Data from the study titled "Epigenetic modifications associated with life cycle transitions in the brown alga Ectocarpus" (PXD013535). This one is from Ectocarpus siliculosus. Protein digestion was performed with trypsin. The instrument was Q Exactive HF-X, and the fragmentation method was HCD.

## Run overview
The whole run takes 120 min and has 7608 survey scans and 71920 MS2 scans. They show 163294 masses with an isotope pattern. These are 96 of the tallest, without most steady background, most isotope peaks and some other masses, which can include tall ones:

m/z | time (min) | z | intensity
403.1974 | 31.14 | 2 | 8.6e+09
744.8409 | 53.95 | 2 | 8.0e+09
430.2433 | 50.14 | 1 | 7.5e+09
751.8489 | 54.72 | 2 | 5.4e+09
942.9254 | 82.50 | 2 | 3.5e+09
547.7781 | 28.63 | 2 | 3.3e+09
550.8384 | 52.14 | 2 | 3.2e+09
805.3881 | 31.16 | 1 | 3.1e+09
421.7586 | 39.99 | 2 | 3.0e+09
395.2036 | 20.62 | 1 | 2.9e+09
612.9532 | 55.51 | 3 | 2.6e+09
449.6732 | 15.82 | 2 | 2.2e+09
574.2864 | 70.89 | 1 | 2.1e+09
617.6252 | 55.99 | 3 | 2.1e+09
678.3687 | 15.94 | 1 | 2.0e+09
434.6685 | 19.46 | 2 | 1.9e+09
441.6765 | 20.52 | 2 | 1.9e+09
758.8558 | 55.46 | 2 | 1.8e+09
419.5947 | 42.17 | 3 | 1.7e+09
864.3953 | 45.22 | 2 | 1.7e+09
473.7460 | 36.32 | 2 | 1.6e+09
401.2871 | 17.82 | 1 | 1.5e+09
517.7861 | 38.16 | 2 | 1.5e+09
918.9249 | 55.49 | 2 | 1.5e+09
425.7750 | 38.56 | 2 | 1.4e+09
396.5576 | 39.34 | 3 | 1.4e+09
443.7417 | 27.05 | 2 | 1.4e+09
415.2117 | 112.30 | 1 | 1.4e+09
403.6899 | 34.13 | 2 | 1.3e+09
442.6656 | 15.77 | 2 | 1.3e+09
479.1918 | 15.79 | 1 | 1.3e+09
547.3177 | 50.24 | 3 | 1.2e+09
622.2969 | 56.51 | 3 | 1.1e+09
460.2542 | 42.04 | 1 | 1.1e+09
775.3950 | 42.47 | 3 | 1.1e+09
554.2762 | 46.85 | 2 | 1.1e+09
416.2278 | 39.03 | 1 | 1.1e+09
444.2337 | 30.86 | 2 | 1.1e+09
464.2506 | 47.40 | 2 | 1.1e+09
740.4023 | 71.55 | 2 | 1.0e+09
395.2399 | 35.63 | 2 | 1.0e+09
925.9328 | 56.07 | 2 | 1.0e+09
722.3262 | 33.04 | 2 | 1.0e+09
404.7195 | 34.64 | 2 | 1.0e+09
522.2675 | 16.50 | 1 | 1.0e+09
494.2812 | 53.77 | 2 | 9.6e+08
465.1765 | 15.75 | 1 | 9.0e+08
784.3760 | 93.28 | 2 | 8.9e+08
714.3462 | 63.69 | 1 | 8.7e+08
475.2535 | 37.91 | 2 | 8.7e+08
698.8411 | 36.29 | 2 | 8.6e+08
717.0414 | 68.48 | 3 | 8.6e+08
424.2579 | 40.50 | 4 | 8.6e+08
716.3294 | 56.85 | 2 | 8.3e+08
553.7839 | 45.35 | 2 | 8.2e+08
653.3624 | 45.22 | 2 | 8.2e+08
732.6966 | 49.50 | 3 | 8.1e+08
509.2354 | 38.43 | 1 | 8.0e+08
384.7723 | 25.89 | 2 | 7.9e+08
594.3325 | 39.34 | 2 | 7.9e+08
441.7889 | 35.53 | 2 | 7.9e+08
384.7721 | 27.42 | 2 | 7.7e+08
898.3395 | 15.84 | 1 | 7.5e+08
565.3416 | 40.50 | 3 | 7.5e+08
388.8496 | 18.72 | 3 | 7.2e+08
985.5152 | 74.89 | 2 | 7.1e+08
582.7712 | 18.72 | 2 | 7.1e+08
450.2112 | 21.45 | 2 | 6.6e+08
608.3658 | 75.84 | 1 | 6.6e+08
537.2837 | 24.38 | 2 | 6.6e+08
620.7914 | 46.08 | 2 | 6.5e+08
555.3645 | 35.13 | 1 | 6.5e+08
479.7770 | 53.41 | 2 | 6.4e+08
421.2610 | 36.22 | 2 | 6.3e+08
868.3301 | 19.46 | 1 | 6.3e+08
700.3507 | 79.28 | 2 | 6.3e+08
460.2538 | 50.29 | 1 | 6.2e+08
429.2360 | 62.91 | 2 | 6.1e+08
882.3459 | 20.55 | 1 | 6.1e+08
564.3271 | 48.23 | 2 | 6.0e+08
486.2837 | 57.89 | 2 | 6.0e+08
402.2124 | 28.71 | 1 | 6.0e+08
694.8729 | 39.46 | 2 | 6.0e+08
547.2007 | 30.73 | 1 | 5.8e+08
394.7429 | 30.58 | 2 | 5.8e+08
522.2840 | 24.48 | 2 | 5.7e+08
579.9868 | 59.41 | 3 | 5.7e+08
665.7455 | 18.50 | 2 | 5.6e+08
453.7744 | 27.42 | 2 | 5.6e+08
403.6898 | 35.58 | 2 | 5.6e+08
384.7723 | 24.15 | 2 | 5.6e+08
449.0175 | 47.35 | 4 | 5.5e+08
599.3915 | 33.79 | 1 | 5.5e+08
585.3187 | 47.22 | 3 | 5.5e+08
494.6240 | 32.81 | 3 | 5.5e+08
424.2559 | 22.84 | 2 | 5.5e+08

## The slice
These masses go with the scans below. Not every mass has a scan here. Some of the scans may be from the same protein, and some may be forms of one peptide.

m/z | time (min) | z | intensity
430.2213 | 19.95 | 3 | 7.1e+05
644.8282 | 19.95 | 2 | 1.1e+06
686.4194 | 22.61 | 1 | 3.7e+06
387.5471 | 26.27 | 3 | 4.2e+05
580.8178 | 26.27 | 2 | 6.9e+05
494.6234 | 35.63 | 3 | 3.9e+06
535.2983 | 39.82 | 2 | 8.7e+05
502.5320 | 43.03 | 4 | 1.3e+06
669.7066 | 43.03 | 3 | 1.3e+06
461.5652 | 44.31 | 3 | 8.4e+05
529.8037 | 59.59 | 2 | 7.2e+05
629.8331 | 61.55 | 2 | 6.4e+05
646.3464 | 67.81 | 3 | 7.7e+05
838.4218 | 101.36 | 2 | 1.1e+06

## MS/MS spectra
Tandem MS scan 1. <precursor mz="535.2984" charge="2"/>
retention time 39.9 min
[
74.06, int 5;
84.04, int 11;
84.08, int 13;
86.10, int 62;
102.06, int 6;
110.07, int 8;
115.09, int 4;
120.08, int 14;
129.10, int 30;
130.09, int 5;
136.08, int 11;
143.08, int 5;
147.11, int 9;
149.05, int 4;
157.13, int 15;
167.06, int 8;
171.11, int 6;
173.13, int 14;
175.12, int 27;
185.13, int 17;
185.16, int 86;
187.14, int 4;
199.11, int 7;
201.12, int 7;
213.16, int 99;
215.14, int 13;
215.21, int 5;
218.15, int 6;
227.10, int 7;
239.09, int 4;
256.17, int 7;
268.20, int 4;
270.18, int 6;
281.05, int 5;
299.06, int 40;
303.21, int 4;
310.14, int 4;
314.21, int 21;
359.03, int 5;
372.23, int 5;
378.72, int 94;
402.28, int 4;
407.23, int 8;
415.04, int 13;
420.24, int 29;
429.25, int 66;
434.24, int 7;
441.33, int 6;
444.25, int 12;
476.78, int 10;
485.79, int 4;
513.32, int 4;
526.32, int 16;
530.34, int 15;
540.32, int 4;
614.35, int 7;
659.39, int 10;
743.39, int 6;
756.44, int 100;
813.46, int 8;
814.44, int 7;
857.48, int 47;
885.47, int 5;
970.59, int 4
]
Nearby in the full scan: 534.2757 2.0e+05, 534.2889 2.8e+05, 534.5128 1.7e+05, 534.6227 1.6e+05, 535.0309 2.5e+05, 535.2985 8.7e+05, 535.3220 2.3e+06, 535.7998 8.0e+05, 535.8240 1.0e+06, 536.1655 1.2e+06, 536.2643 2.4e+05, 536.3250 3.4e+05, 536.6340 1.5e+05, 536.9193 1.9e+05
Possible sequences:
1. LAAAEGLPEAK [confident, 99%]
Source protein: Protein ENHANCED DISEASE RESISTANCE 2 C-terminal domain-containing protein (Esi_0167_0025, D8LGE8)
Fragment matches: immonium E-H2O (84.04), immonium K-NH3 (84.08), immonium L/I (86.10), immonium E (102.06), y1-H2O (129.10), y1-NH3 (130.09), y1 (147.11), a2 (157.13), b2 (185.13), y2-NH3 (201.12), y2 (218.15), b3 (256.17), y4 (444.25), y6 (614.35), y7 (743.39), y8 (814.44), y9 (885.47)

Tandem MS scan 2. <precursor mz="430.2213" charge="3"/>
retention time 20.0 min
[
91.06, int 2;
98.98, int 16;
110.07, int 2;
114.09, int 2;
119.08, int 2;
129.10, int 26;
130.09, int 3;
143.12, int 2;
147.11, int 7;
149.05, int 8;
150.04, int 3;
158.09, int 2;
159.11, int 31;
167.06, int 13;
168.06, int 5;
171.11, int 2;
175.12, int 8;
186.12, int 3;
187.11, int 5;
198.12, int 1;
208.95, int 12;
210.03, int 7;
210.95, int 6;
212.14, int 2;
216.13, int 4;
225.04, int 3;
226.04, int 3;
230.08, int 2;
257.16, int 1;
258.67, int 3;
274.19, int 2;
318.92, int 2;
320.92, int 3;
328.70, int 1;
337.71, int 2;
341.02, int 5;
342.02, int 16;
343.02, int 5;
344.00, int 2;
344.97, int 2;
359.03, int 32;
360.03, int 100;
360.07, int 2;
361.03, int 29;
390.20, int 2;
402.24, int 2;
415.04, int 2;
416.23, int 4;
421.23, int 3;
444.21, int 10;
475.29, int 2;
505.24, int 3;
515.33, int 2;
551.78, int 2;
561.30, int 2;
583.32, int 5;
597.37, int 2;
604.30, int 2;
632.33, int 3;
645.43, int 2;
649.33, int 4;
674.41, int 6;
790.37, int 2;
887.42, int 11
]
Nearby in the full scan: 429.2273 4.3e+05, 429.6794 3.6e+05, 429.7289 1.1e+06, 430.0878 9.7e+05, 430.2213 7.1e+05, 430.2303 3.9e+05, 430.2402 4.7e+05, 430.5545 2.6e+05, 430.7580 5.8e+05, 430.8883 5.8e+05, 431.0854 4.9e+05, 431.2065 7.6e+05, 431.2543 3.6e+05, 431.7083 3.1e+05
Possible sequences:
1. SVSKPGEVDQSR [confident, 99%]
Source protein: non-specific serine/threonine protein kinase (CAMK, D7G6D0)
Fragment matches: y1-NH3 (158.09), a2 (159.11), y1 (175.12), b2 (187.11), y3 (390.20), y8++ (444.21), y4 (505.24), y10++ (551.78), y5 (604.30), y7 (790.37), y8 (887.42)

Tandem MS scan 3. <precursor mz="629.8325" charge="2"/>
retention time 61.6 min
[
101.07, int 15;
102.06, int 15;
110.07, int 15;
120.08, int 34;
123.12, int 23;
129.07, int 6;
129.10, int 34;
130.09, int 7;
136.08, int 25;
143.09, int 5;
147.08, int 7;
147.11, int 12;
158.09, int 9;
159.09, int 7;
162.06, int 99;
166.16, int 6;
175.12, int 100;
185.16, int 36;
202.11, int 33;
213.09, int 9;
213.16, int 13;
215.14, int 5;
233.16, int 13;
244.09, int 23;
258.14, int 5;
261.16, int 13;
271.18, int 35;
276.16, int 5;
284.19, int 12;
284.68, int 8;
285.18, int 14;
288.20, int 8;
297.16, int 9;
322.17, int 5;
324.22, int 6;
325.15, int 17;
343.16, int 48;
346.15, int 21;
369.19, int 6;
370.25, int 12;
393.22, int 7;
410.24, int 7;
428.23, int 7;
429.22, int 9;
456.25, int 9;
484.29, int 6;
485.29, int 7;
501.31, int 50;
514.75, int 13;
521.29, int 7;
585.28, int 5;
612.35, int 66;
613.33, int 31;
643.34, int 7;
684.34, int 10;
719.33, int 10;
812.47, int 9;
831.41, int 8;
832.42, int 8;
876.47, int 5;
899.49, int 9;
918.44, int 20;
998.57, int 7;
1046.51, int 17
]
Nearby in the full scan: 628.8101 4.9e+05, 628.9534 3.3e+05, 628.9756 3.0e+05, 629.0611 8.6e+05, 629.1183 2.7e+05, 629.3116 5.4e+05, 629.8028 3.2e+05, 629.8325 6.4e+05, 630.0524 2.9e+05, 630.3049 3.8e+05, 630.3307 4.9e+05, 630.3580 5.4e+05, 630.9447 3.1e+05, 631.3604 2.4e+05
Possible sequences:
1. LVQSFYQFAR [confident, 99%]
Source protein: Longin domain-containing protein (Esi_0021_0083, D7FR58)
Fragment matches: immonium Q (101.07), immonium F (120.08), immonium Y (136.08), y1-NH3 (158.09), y1 (175.12), a2 (185.16), b2 (213.16), y3 (393.22), b4-H2O (410.24), y8-H2O++ (514.75), y4 (521.29), y5 (684.34), y6 (831.41), y6 iso1 (832.42), y7 (918.44), y8 (1046.51)

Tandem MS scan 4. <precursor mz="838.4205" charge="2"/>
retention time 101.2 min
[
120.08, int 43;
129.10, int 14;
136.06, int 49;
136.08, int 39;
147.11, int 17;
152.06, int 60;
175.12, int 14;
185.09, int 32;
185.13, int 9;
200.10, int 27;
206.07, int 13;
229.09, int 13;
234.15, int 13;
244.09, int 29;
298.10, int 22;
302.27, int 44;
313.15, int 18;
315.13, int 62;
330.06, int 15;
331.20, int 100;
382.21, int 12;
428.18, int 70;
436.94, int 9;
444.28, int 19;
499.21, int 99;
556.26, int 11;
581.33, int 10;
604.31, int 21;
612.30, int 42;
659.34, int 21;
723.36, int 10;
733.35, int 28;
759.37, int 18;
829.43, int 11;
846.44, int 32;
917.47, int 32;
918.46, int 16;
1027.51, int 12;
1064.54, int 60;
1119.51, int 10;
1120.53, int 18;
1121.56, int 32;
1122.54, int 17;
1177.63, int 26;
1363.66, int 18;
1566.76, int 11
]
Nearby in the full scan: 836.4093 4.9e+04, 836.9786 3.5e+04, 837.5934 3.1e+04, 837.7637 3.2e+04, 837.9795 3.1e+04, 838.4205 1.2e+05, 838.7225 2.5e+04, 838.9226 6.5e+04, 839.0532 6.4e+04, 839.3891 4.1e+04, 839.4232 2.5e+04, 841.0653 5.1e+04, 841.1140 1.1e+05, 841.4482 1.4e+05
Possible sequences:
1. [+42.0106]-AAQDALFALEC[+57.0215]LPSK [confident, 99%]
Source protein: MSP domain-containing protein (Esi_0038_0066, D8LLY4)
Fragment matches: immonium F (120.08), y1-H2O (129.10), y1 (147.11), b2 (185.09), internal AL (185.13), internal AQ (200.10), y2 (234.15), internal QD (244.09), b3 (313.15), internal AQD (315.13), y3 (331.20), b4 (428.18), y4 (444.28), b5 (499.21), y5 (604.31), b6 (612.30), y6 (733.35), b7 (759.37), y7 (846.44), y8 (917.47), y9 (1064.54), y10 (1177.63)

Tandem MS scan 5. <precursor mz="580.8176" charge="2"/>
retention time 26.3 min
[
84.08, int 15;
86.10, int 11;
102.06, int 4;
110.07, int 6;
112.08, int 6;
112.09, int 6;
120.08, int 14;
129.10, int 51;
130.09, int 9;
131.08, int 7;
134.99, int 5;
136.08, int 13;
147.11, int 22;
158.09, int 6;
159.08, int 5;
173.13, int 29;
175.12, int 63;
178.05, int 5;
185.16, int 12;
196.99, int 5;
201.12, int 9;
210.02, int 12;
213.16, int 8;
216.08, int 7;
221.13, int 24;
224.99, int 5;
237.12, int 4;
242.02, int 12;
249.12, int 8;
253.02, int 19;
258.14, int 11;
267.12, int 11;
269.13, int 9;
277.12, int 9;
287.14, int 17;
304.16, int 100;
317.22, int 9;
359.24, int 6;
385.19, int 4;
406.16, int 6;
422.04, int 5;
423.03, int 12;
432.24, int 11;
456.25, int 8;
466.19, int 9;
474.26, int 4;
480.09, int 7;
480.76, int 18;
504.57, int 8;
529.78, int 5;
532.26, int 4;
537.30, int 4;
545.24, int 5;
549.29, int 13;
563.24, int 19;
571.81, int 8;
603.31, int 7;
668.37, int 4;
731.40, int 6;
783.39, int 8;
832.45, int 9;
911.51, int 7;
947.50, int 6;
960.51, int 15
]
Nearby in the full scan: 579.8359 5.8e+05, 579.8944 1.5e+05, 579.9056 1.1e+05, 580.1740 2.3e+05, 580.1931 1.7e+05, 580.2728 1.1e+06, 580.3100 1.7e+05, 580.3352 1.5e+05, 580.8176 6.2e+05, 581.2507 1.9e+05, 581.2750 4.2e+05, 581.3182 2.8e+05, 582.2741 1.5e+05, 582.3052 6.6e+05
Possible sequences:
1. SLGATKEDLAR [confident, 99%]
Source protein: MSP domain-containing protein (Esi_0038_0066, D8LLY4)
Fragment matches: immonium K-NH3 (84.08), immonium L/I (86.10), immonium E (102.06), immonium R-NH3 (112.09), y1-NH3 (158.09), a2 (173.13), y1 (175.12), b2 (201.12), b3 (258.14), y3 (359.24), y4-H2O (456.25), y9++ (480.76), y10++ (537.30), precursor-H2O++ (571.81), y5 (603.31), y6 (731.40), y7 (832.45), y9 (960.51)

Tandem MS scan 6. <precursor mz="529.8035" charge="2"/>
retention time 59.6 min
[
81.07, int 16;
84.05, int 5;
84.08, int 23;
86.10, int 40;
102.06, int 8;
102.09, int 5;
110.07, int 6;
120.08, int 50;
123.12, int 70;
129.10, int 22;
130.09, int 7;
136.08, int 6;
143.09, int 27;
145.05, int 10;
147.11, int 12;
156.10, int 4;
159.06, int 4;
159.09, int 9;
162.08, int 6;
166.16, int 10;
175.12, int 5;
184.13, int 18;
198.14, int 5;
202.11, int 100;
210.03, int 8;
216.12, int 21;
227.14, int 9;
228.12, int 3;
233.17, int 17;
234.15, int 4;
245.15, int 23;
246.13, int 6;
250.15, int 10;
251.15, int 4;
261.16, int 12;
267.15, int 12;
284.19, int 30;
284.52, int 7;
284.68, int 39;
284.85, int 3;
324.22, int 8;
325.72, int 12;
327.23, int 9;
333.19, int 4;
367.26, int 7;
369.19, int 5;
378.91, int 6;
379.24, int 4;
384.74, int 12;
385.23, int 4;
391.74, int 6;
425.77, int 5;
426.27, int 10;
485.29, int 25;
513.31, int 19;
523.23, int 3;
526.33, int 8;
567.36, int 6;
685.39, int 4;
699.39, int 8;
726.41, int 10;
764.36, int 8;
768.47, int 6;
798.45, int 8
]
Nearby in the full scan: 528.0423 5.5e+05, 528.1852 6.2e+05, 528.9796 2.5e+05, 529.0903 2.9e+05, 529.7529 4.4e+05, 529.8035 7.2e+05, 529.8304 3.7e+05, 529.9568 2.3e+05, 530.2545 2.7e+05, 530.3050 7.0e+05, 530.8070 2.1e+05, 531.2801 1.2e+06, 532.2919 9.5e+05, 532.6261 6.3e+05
Possible sequences:
1. IFVADPLQR [probable, 95%]
Source protein: non-specific serine/threonine protein kinase (CAMK, D7G6D0)
Fragment matches: immonium Q-NH3 (84.05), immonium L/I (86.10), immonium F (120.08), y1 (175.12), a2 (233.17), b2 (261.16), y4 (513.31), y7 (798.45)

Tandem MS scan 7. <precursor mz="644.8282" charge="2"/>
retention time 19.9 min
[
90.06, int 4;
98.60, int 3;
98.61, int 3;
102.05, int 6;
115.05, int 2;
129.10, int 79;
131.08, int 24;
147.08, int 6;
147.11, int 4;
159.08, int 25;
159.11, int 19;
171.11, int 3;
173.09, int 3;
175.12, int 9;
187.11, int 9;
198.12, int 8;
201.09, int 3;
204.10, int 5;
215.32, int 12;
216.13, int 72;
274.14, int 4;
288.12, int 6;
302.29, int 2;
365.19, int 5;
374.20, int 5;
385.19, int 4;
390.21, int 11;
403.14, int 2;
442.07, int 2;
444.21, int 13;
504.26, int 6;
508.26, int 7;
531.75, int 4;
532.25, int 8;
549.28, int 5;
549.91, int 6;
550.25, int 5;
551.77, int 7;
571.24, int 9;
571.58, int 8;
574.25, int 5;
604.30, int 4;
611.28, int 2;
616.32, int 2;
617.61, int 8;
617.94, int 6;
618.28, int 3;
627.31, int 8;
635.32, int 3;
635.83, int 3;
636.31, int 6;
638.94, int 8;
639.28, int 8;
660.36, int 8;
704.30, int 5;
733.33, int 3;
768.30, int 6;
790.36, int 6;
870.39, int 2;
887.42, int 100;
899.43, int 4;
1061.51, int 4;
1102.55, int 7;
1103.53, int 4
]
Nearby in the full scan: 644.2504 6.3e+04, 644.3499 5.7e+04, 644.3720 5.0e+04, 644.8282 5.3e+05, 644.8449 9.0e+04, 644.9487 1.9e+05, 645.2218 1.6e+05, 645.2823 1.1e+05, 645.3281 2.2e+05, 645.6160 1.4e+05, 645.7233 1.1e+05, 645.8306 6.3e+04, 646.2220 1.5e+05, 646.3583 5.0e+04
The same neutral mass as scan 2, in a different charge state and at about the same time. The peaks in common include scan 2's b2, y1, y3, y5, y8, y8++ and y10++.
Possible sequences:
1. SVSKPGEVDQSR [confident, 99%]
Source protein: non-specific serine/threonine protein kinase (CAMK, D7G6D0)
Fragment matches: immonium E (102.05), a2 (159.11), y1 (175.12), b2 (187.11), b3 (274.14), y3 (390.21), y8++ (444.21), y9++ (508.26), y10++ (551.77), y5 (604.30), precursor-H2O++ (635.83), precursor-NH3++ (636.31), y8-NH3 (870.39), y8 (887.42), y10 (1102.55)

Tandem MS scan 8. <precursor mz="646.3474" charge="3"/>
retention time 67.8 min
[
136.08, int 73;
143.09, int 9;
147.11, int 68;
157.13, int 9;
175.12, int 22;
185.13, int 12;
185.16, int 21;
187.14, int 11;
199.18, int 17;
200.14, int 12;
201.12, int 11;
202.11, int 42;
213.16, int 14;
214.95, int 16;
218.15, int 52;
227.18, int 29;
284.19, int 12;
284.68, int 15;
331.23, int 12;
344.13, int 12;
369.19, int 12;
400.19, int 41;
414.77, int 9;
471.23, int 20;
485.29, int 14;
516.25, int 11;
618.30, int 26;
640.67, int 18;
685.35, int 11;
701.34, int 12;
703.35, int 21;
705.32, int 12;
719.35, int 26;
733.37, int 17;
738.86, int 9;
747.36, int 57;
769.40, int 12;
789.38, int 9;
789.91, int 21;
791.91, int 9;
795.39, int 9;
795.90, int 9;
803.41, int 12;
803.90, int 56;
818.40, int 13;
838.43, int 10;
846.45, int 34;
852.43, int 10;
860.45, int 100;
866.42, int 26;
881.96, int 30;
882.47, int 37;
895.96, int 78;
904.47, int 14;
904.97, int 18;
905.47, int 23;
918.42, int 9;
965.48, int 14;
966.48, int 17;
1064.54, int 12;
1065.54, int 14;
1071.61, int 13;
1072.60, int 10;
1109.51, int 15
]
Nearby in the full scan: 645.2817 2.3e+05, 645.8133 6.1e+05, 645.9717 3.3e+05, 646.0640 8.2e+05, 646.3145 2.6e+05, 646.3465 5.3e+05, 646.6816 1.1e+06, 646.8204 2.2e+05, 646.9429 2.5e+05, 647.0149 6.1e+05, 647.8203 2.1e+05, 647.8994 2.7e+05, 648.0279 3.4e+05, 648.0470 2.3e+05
Possible sequences:
1. RAGDAFTFNEVREILAK [confident, 99%]
Source protein: non-specific serine/threonine protein kinase (CAMK, D7G6D0)
Fragment matches: y1 (147.11), internal LA-CO (157.13), internal LA (185.13), internal IL-CO (199.18), y2-H2O (200.14), y2-NH3 (201.12), y2 (218.15), internal IL (227.18), y3 (331.23), b4 (400.19), y7++ (414.77), b5 (471.23), b6 (618.30), precursor-NH3+++ (640.67), b7-H2O (701.34), b7 (719.35), b13++ (747.36), b14-NH3++ (795.39), b14++ (803.90), y15-H2O++ (846.45), b15++ (860.45), b8 (866.42), y16-H2O++ (881.96), y16-H2O++ iso1 (882.47), b16++ (895.96), y9 (1071.61), b10 (1109.51)

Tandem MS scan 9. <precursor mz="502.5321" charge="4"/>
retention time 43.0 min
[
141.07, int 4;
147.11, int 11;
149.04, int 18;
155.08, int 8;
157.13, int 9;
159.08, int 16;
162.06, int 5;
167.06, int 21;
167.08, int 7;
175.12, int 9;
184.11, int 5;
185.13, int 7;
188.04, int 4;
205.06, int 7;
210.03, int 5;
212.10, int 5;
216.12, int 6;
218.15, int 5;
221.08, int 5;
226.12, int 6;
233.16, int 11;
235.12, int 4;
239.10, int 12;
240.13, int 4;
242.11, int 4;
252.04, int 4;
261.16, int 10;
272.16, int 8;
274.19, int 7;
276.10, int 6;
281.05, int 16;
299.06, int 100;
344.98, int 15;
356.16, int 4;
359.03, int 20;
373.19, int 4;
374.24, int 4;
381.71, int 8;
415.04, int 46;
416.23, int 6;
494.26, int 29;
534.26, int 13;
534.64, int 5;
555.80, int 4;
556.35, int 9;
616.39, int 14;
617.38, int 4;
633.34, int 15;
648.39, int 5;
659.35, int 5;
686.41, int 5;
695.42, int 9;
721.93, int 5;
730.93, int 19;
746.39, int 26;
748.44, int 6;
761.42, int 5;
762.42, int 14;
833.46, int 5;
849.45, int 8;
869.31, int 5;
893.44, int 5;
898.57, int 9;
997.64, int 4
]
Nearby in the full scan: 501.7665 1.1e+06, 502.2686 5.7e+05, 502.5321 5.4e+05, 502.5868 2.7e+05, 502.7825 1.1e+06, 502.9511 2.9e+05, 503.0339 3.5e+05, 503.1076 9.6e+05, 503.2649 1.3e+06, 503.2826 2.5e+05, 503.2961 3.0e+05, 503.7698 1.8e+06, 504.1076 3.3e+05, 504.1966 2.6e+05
Possible sequences:
1. SALAGM[+15.9949]AGTPHVTLKPQLAK [confident, 99%]
Source protein: non-specific serine/threonine protein kinase (CAMK, D7G6D0)
Fragment matches: b2-H2O (141.07), y1 (147.11), b2 (159.08), y2 (218.15), b3 (272.16), y5 (556.35), y11++ (616.39), y13-H2O++ (686.41), y13++ (695.42), y14-H2O++ (721.93), y14++ (730.93), y8 (898.57), y9 (997.64)

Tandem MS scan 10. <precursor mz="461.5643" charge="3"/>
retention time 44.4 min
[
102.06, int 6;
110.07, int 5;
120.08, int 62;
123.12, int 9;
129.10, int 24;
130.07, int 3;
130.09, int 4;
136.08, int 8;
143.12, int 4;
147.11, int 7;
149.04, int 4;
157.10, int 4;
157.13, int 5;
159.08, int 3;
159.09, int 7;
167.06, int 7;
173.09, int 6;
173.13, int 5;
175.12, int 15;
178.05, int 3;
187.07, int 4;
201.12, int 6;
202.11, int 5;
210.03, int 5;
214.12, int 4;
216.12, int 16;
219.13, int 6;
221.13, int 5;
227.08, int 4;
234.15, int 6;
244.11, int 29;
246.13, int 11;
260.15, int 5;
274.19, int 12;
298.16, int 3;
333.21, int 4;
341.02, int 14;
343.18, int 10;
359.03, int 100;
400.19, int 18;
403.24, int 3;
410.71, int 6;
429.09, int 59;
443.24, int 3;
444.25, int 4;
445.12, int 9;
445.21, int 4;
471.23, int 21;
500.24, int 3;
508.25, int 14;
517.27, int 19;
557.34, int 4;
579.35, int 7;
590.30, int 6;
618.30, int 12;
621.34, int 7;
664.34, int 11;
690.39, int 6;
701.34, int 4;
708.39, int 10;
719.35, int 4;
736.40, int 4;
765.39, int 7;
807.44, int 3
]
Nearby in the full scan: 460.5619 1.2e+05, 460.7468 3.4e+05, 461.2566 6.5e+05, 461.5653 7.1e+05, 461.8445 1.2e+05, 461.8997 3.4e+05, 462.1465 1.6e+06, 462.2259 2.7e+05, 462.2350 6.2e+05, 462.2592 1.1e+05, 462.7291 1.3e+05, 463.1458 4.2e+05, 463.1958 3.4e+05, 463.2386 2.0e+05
Compared with scan 8, the neutral mass is about 554.35 Da lighter. Recurring here: scan 8's b4, b5, b6 and b7. Moved by the same mass: that scan's y9 to 517.27 (y4 here).
Possible sequences:
1. RAGDAFTFNEVR [confident, 99%]
Source protein: non-specific serine/threonine protein kinase (CAMK, D7G6D0)
Fragment matches: immonium E (102.06), immonium F (120.08), y1 (175.12), y2 (274.19), b4 (400.19), a5 (443.24), b5 (471.23), y4-NH3 (500.24), y4 (517.27), a6 (590.30), b6 (618.30), y5 (664.34), b7-H2O (701.34), b7 (719.35), y6 (765.39)

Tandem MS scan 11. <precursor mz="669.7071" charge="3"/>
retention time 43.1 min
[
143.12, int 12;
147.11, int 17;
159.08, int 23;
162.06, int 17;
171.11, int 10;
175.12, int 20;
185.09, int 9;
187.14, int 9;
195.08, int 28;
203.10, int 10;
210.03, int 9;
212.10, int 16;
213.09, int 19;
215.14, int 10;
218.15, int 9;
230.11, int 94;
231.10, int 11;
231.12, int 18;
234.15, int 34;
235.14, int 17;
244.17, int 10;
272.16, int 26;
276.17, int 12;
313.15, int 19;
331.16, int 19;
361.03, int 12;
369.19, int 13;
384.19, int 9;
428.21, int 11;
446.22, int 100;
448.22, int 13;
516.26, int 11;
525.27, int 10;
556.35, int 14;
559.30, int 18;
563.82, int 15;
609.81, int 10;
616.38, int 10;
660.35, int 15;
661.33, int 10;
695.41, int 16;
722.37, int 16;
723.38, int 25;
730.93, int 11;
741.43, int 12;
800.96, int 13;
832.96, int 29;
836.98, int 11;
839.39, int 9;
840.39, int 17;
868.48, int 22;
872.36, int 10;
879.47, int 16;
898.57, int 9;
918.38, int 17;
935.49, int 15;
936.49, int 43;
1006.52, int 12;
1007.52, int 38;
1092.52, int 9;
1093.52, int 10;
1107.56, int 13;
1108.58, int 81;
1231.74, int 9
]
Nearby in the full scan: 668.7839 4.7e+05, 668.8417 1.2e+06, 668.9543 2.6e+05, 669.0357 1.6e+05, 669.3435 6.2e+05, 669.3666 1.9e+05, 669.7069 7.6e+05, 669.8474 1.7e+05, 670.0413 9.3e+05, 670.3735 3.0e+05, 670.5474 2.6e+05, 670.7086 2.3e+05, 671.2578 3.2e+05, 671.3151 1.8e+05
The same neutral mass as scan 9, at another charge and at about the same time. Recurring here: that scan's b3, y1, y2, y5, y8, y11++, y13++ and y14++.
Possible sequences:
1. SALAGM[+15.9949]AGTPHVTLKPQLAK [confident, 99%]
Source protein: non-specific serine/threonine protein kinase (CAMK, D7G6D0)
Fragment matches: y1 (147.11), b2 (159.08), y2 (218.15), a3 (244.17), b3 (272.16), y5 (556.35), y11++ (616.38), y13++ (695.41), y14++ (730.93), y16-CH4SO++ (800.96), y16++ (832.96), y17++ (868.48), y8 (898.57), y11 (1231.74)
Likely interfering peptide: TQTAGGVYLPDSK (2+), giving b2 (230.11), y2 (234.15), b3 (331.16), y4 (446.22), y5 (559.30), y6 (722.37), y10 (1006.52)

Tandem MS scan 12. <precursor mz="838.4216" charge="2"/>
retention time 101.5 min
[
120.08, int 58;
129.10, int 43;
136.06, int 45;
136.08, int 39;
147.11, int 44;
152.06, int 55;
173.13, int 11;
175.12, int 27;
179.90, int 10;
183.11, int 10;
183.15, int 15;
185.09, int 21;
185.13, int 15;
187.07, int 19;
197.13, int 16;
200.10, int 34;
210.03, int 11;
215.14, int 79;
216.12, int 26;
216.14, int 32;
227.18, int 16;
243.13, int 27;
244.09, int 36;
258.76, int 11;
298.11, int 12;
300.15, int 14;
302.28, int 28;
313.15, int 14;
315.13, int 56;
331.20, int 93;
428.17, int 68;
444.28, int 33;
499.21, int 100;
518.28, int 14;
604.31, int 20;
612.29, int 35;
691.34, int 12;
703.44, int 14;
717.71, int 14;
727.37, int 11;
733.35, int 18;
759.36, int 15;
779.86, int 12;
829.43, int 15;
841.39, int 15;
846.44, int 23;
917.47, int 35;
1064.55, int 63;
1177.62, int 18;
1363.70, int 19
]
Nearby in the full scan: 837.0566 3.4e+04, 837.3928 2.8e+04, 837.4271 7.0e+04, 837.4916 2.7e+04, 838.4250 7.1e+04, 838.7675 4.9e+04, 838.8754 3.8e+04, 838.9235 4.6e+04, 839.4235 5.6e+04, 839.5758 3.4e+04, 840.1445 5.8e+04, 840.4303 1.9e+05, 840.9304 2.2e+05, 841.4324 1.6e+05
Same precursor as scan 4 and at about the same time. Recurring here: scan 4's y3, y4, y5, y6, y7, y8, y9 and y10.
Possible sequences:
1. [+42.0106]-AAQDALFALEC[+57.0215]LPSK [confident, 99%]
Source protein: MSP domain-containing protein (Esi_0038_0066, D8LLY4)
Fragment matches: immonium F (120.08), y1-H2O (129.10), y1 (147.11), b2 (185.09), internal AL (185.13), internal DA (187.07), internal AQ (200.10), internal LE-CO (215.14), internal LE (243.13), internal QD (244.09), internal DAL (300.15), b3 (313.15), internal AQD (315.13), y3 (331.20), b4 (428.17), y4 (444.28), b5 (499.21), y5 (604.31), b6 (612.29), y6 (733.35), b7 (759.36), precursor-H2O++ (829.43), y7 (846.44), y8 (917.47), y9 (1064.55), y10 (1177.62), y12 (1363.70)

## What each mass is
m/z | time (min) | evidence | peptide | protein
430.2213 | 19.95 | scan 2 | SVSKPGEVDQSR | CAMK
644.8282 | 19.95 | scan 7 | SVSKPGEVDQSR | CAMK
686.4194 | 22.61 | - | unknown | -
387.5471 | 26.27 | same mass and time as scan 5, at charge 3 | SLGATKEDLAR | MSP domain-containing protein (D8LLY4)
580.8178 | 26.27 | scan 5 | SLGATKEDLAR | MSP domain-containing protein (D8LLY4)
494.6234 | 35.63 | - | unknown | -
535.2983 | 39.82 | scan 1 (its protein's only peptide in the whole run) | LAAAEGLPEAK | Protein ENHANCED DISEASE RESISTANCE 2 C-terminal domain-containing protein (D8LGE8) (rests on one peptide)
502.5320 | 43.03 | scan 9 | SALAGM[+15.9949]AGTPHVTLKPQLAK | CAMK
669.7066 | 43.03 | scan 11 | SALAGM[+15.9949]AGTPHVTLKPQLAK | CAMK
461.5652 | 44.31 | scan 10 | RAGDAFTFNEVR | CAMK
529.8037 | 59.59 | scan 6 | IFVADPLQR | CAMK
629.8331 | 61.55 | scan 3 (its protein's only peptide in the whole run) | LVQSFYQFAR | Longin domain-containing protein (D7FR58) (rests on one peptide)
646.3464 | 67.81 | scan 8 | RAGDAFTFNEVREILAK | CAMK
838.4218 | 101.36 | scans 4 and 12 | [+42.0106]-AAQDALFALEC[+57.0215]LPSK | MSP domain-containing protein (D8LLY4)

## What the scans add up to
- Scans 2, 6, 7, 8, 9, 10 and 11: 5 peptides of non-specific serine/threonine protein kinase (CAMK, D7G6D0). These scans cover residues 268-276, 346-357, 388-407 and 439-455 of its 519 residues.
- Scans 4, 5 and 12: 2 peptides of MSP domain-containing protein (Esi_0038_0066, D8LLY4). These scans cover residues 2-16 and 228-238 of its 308 residues.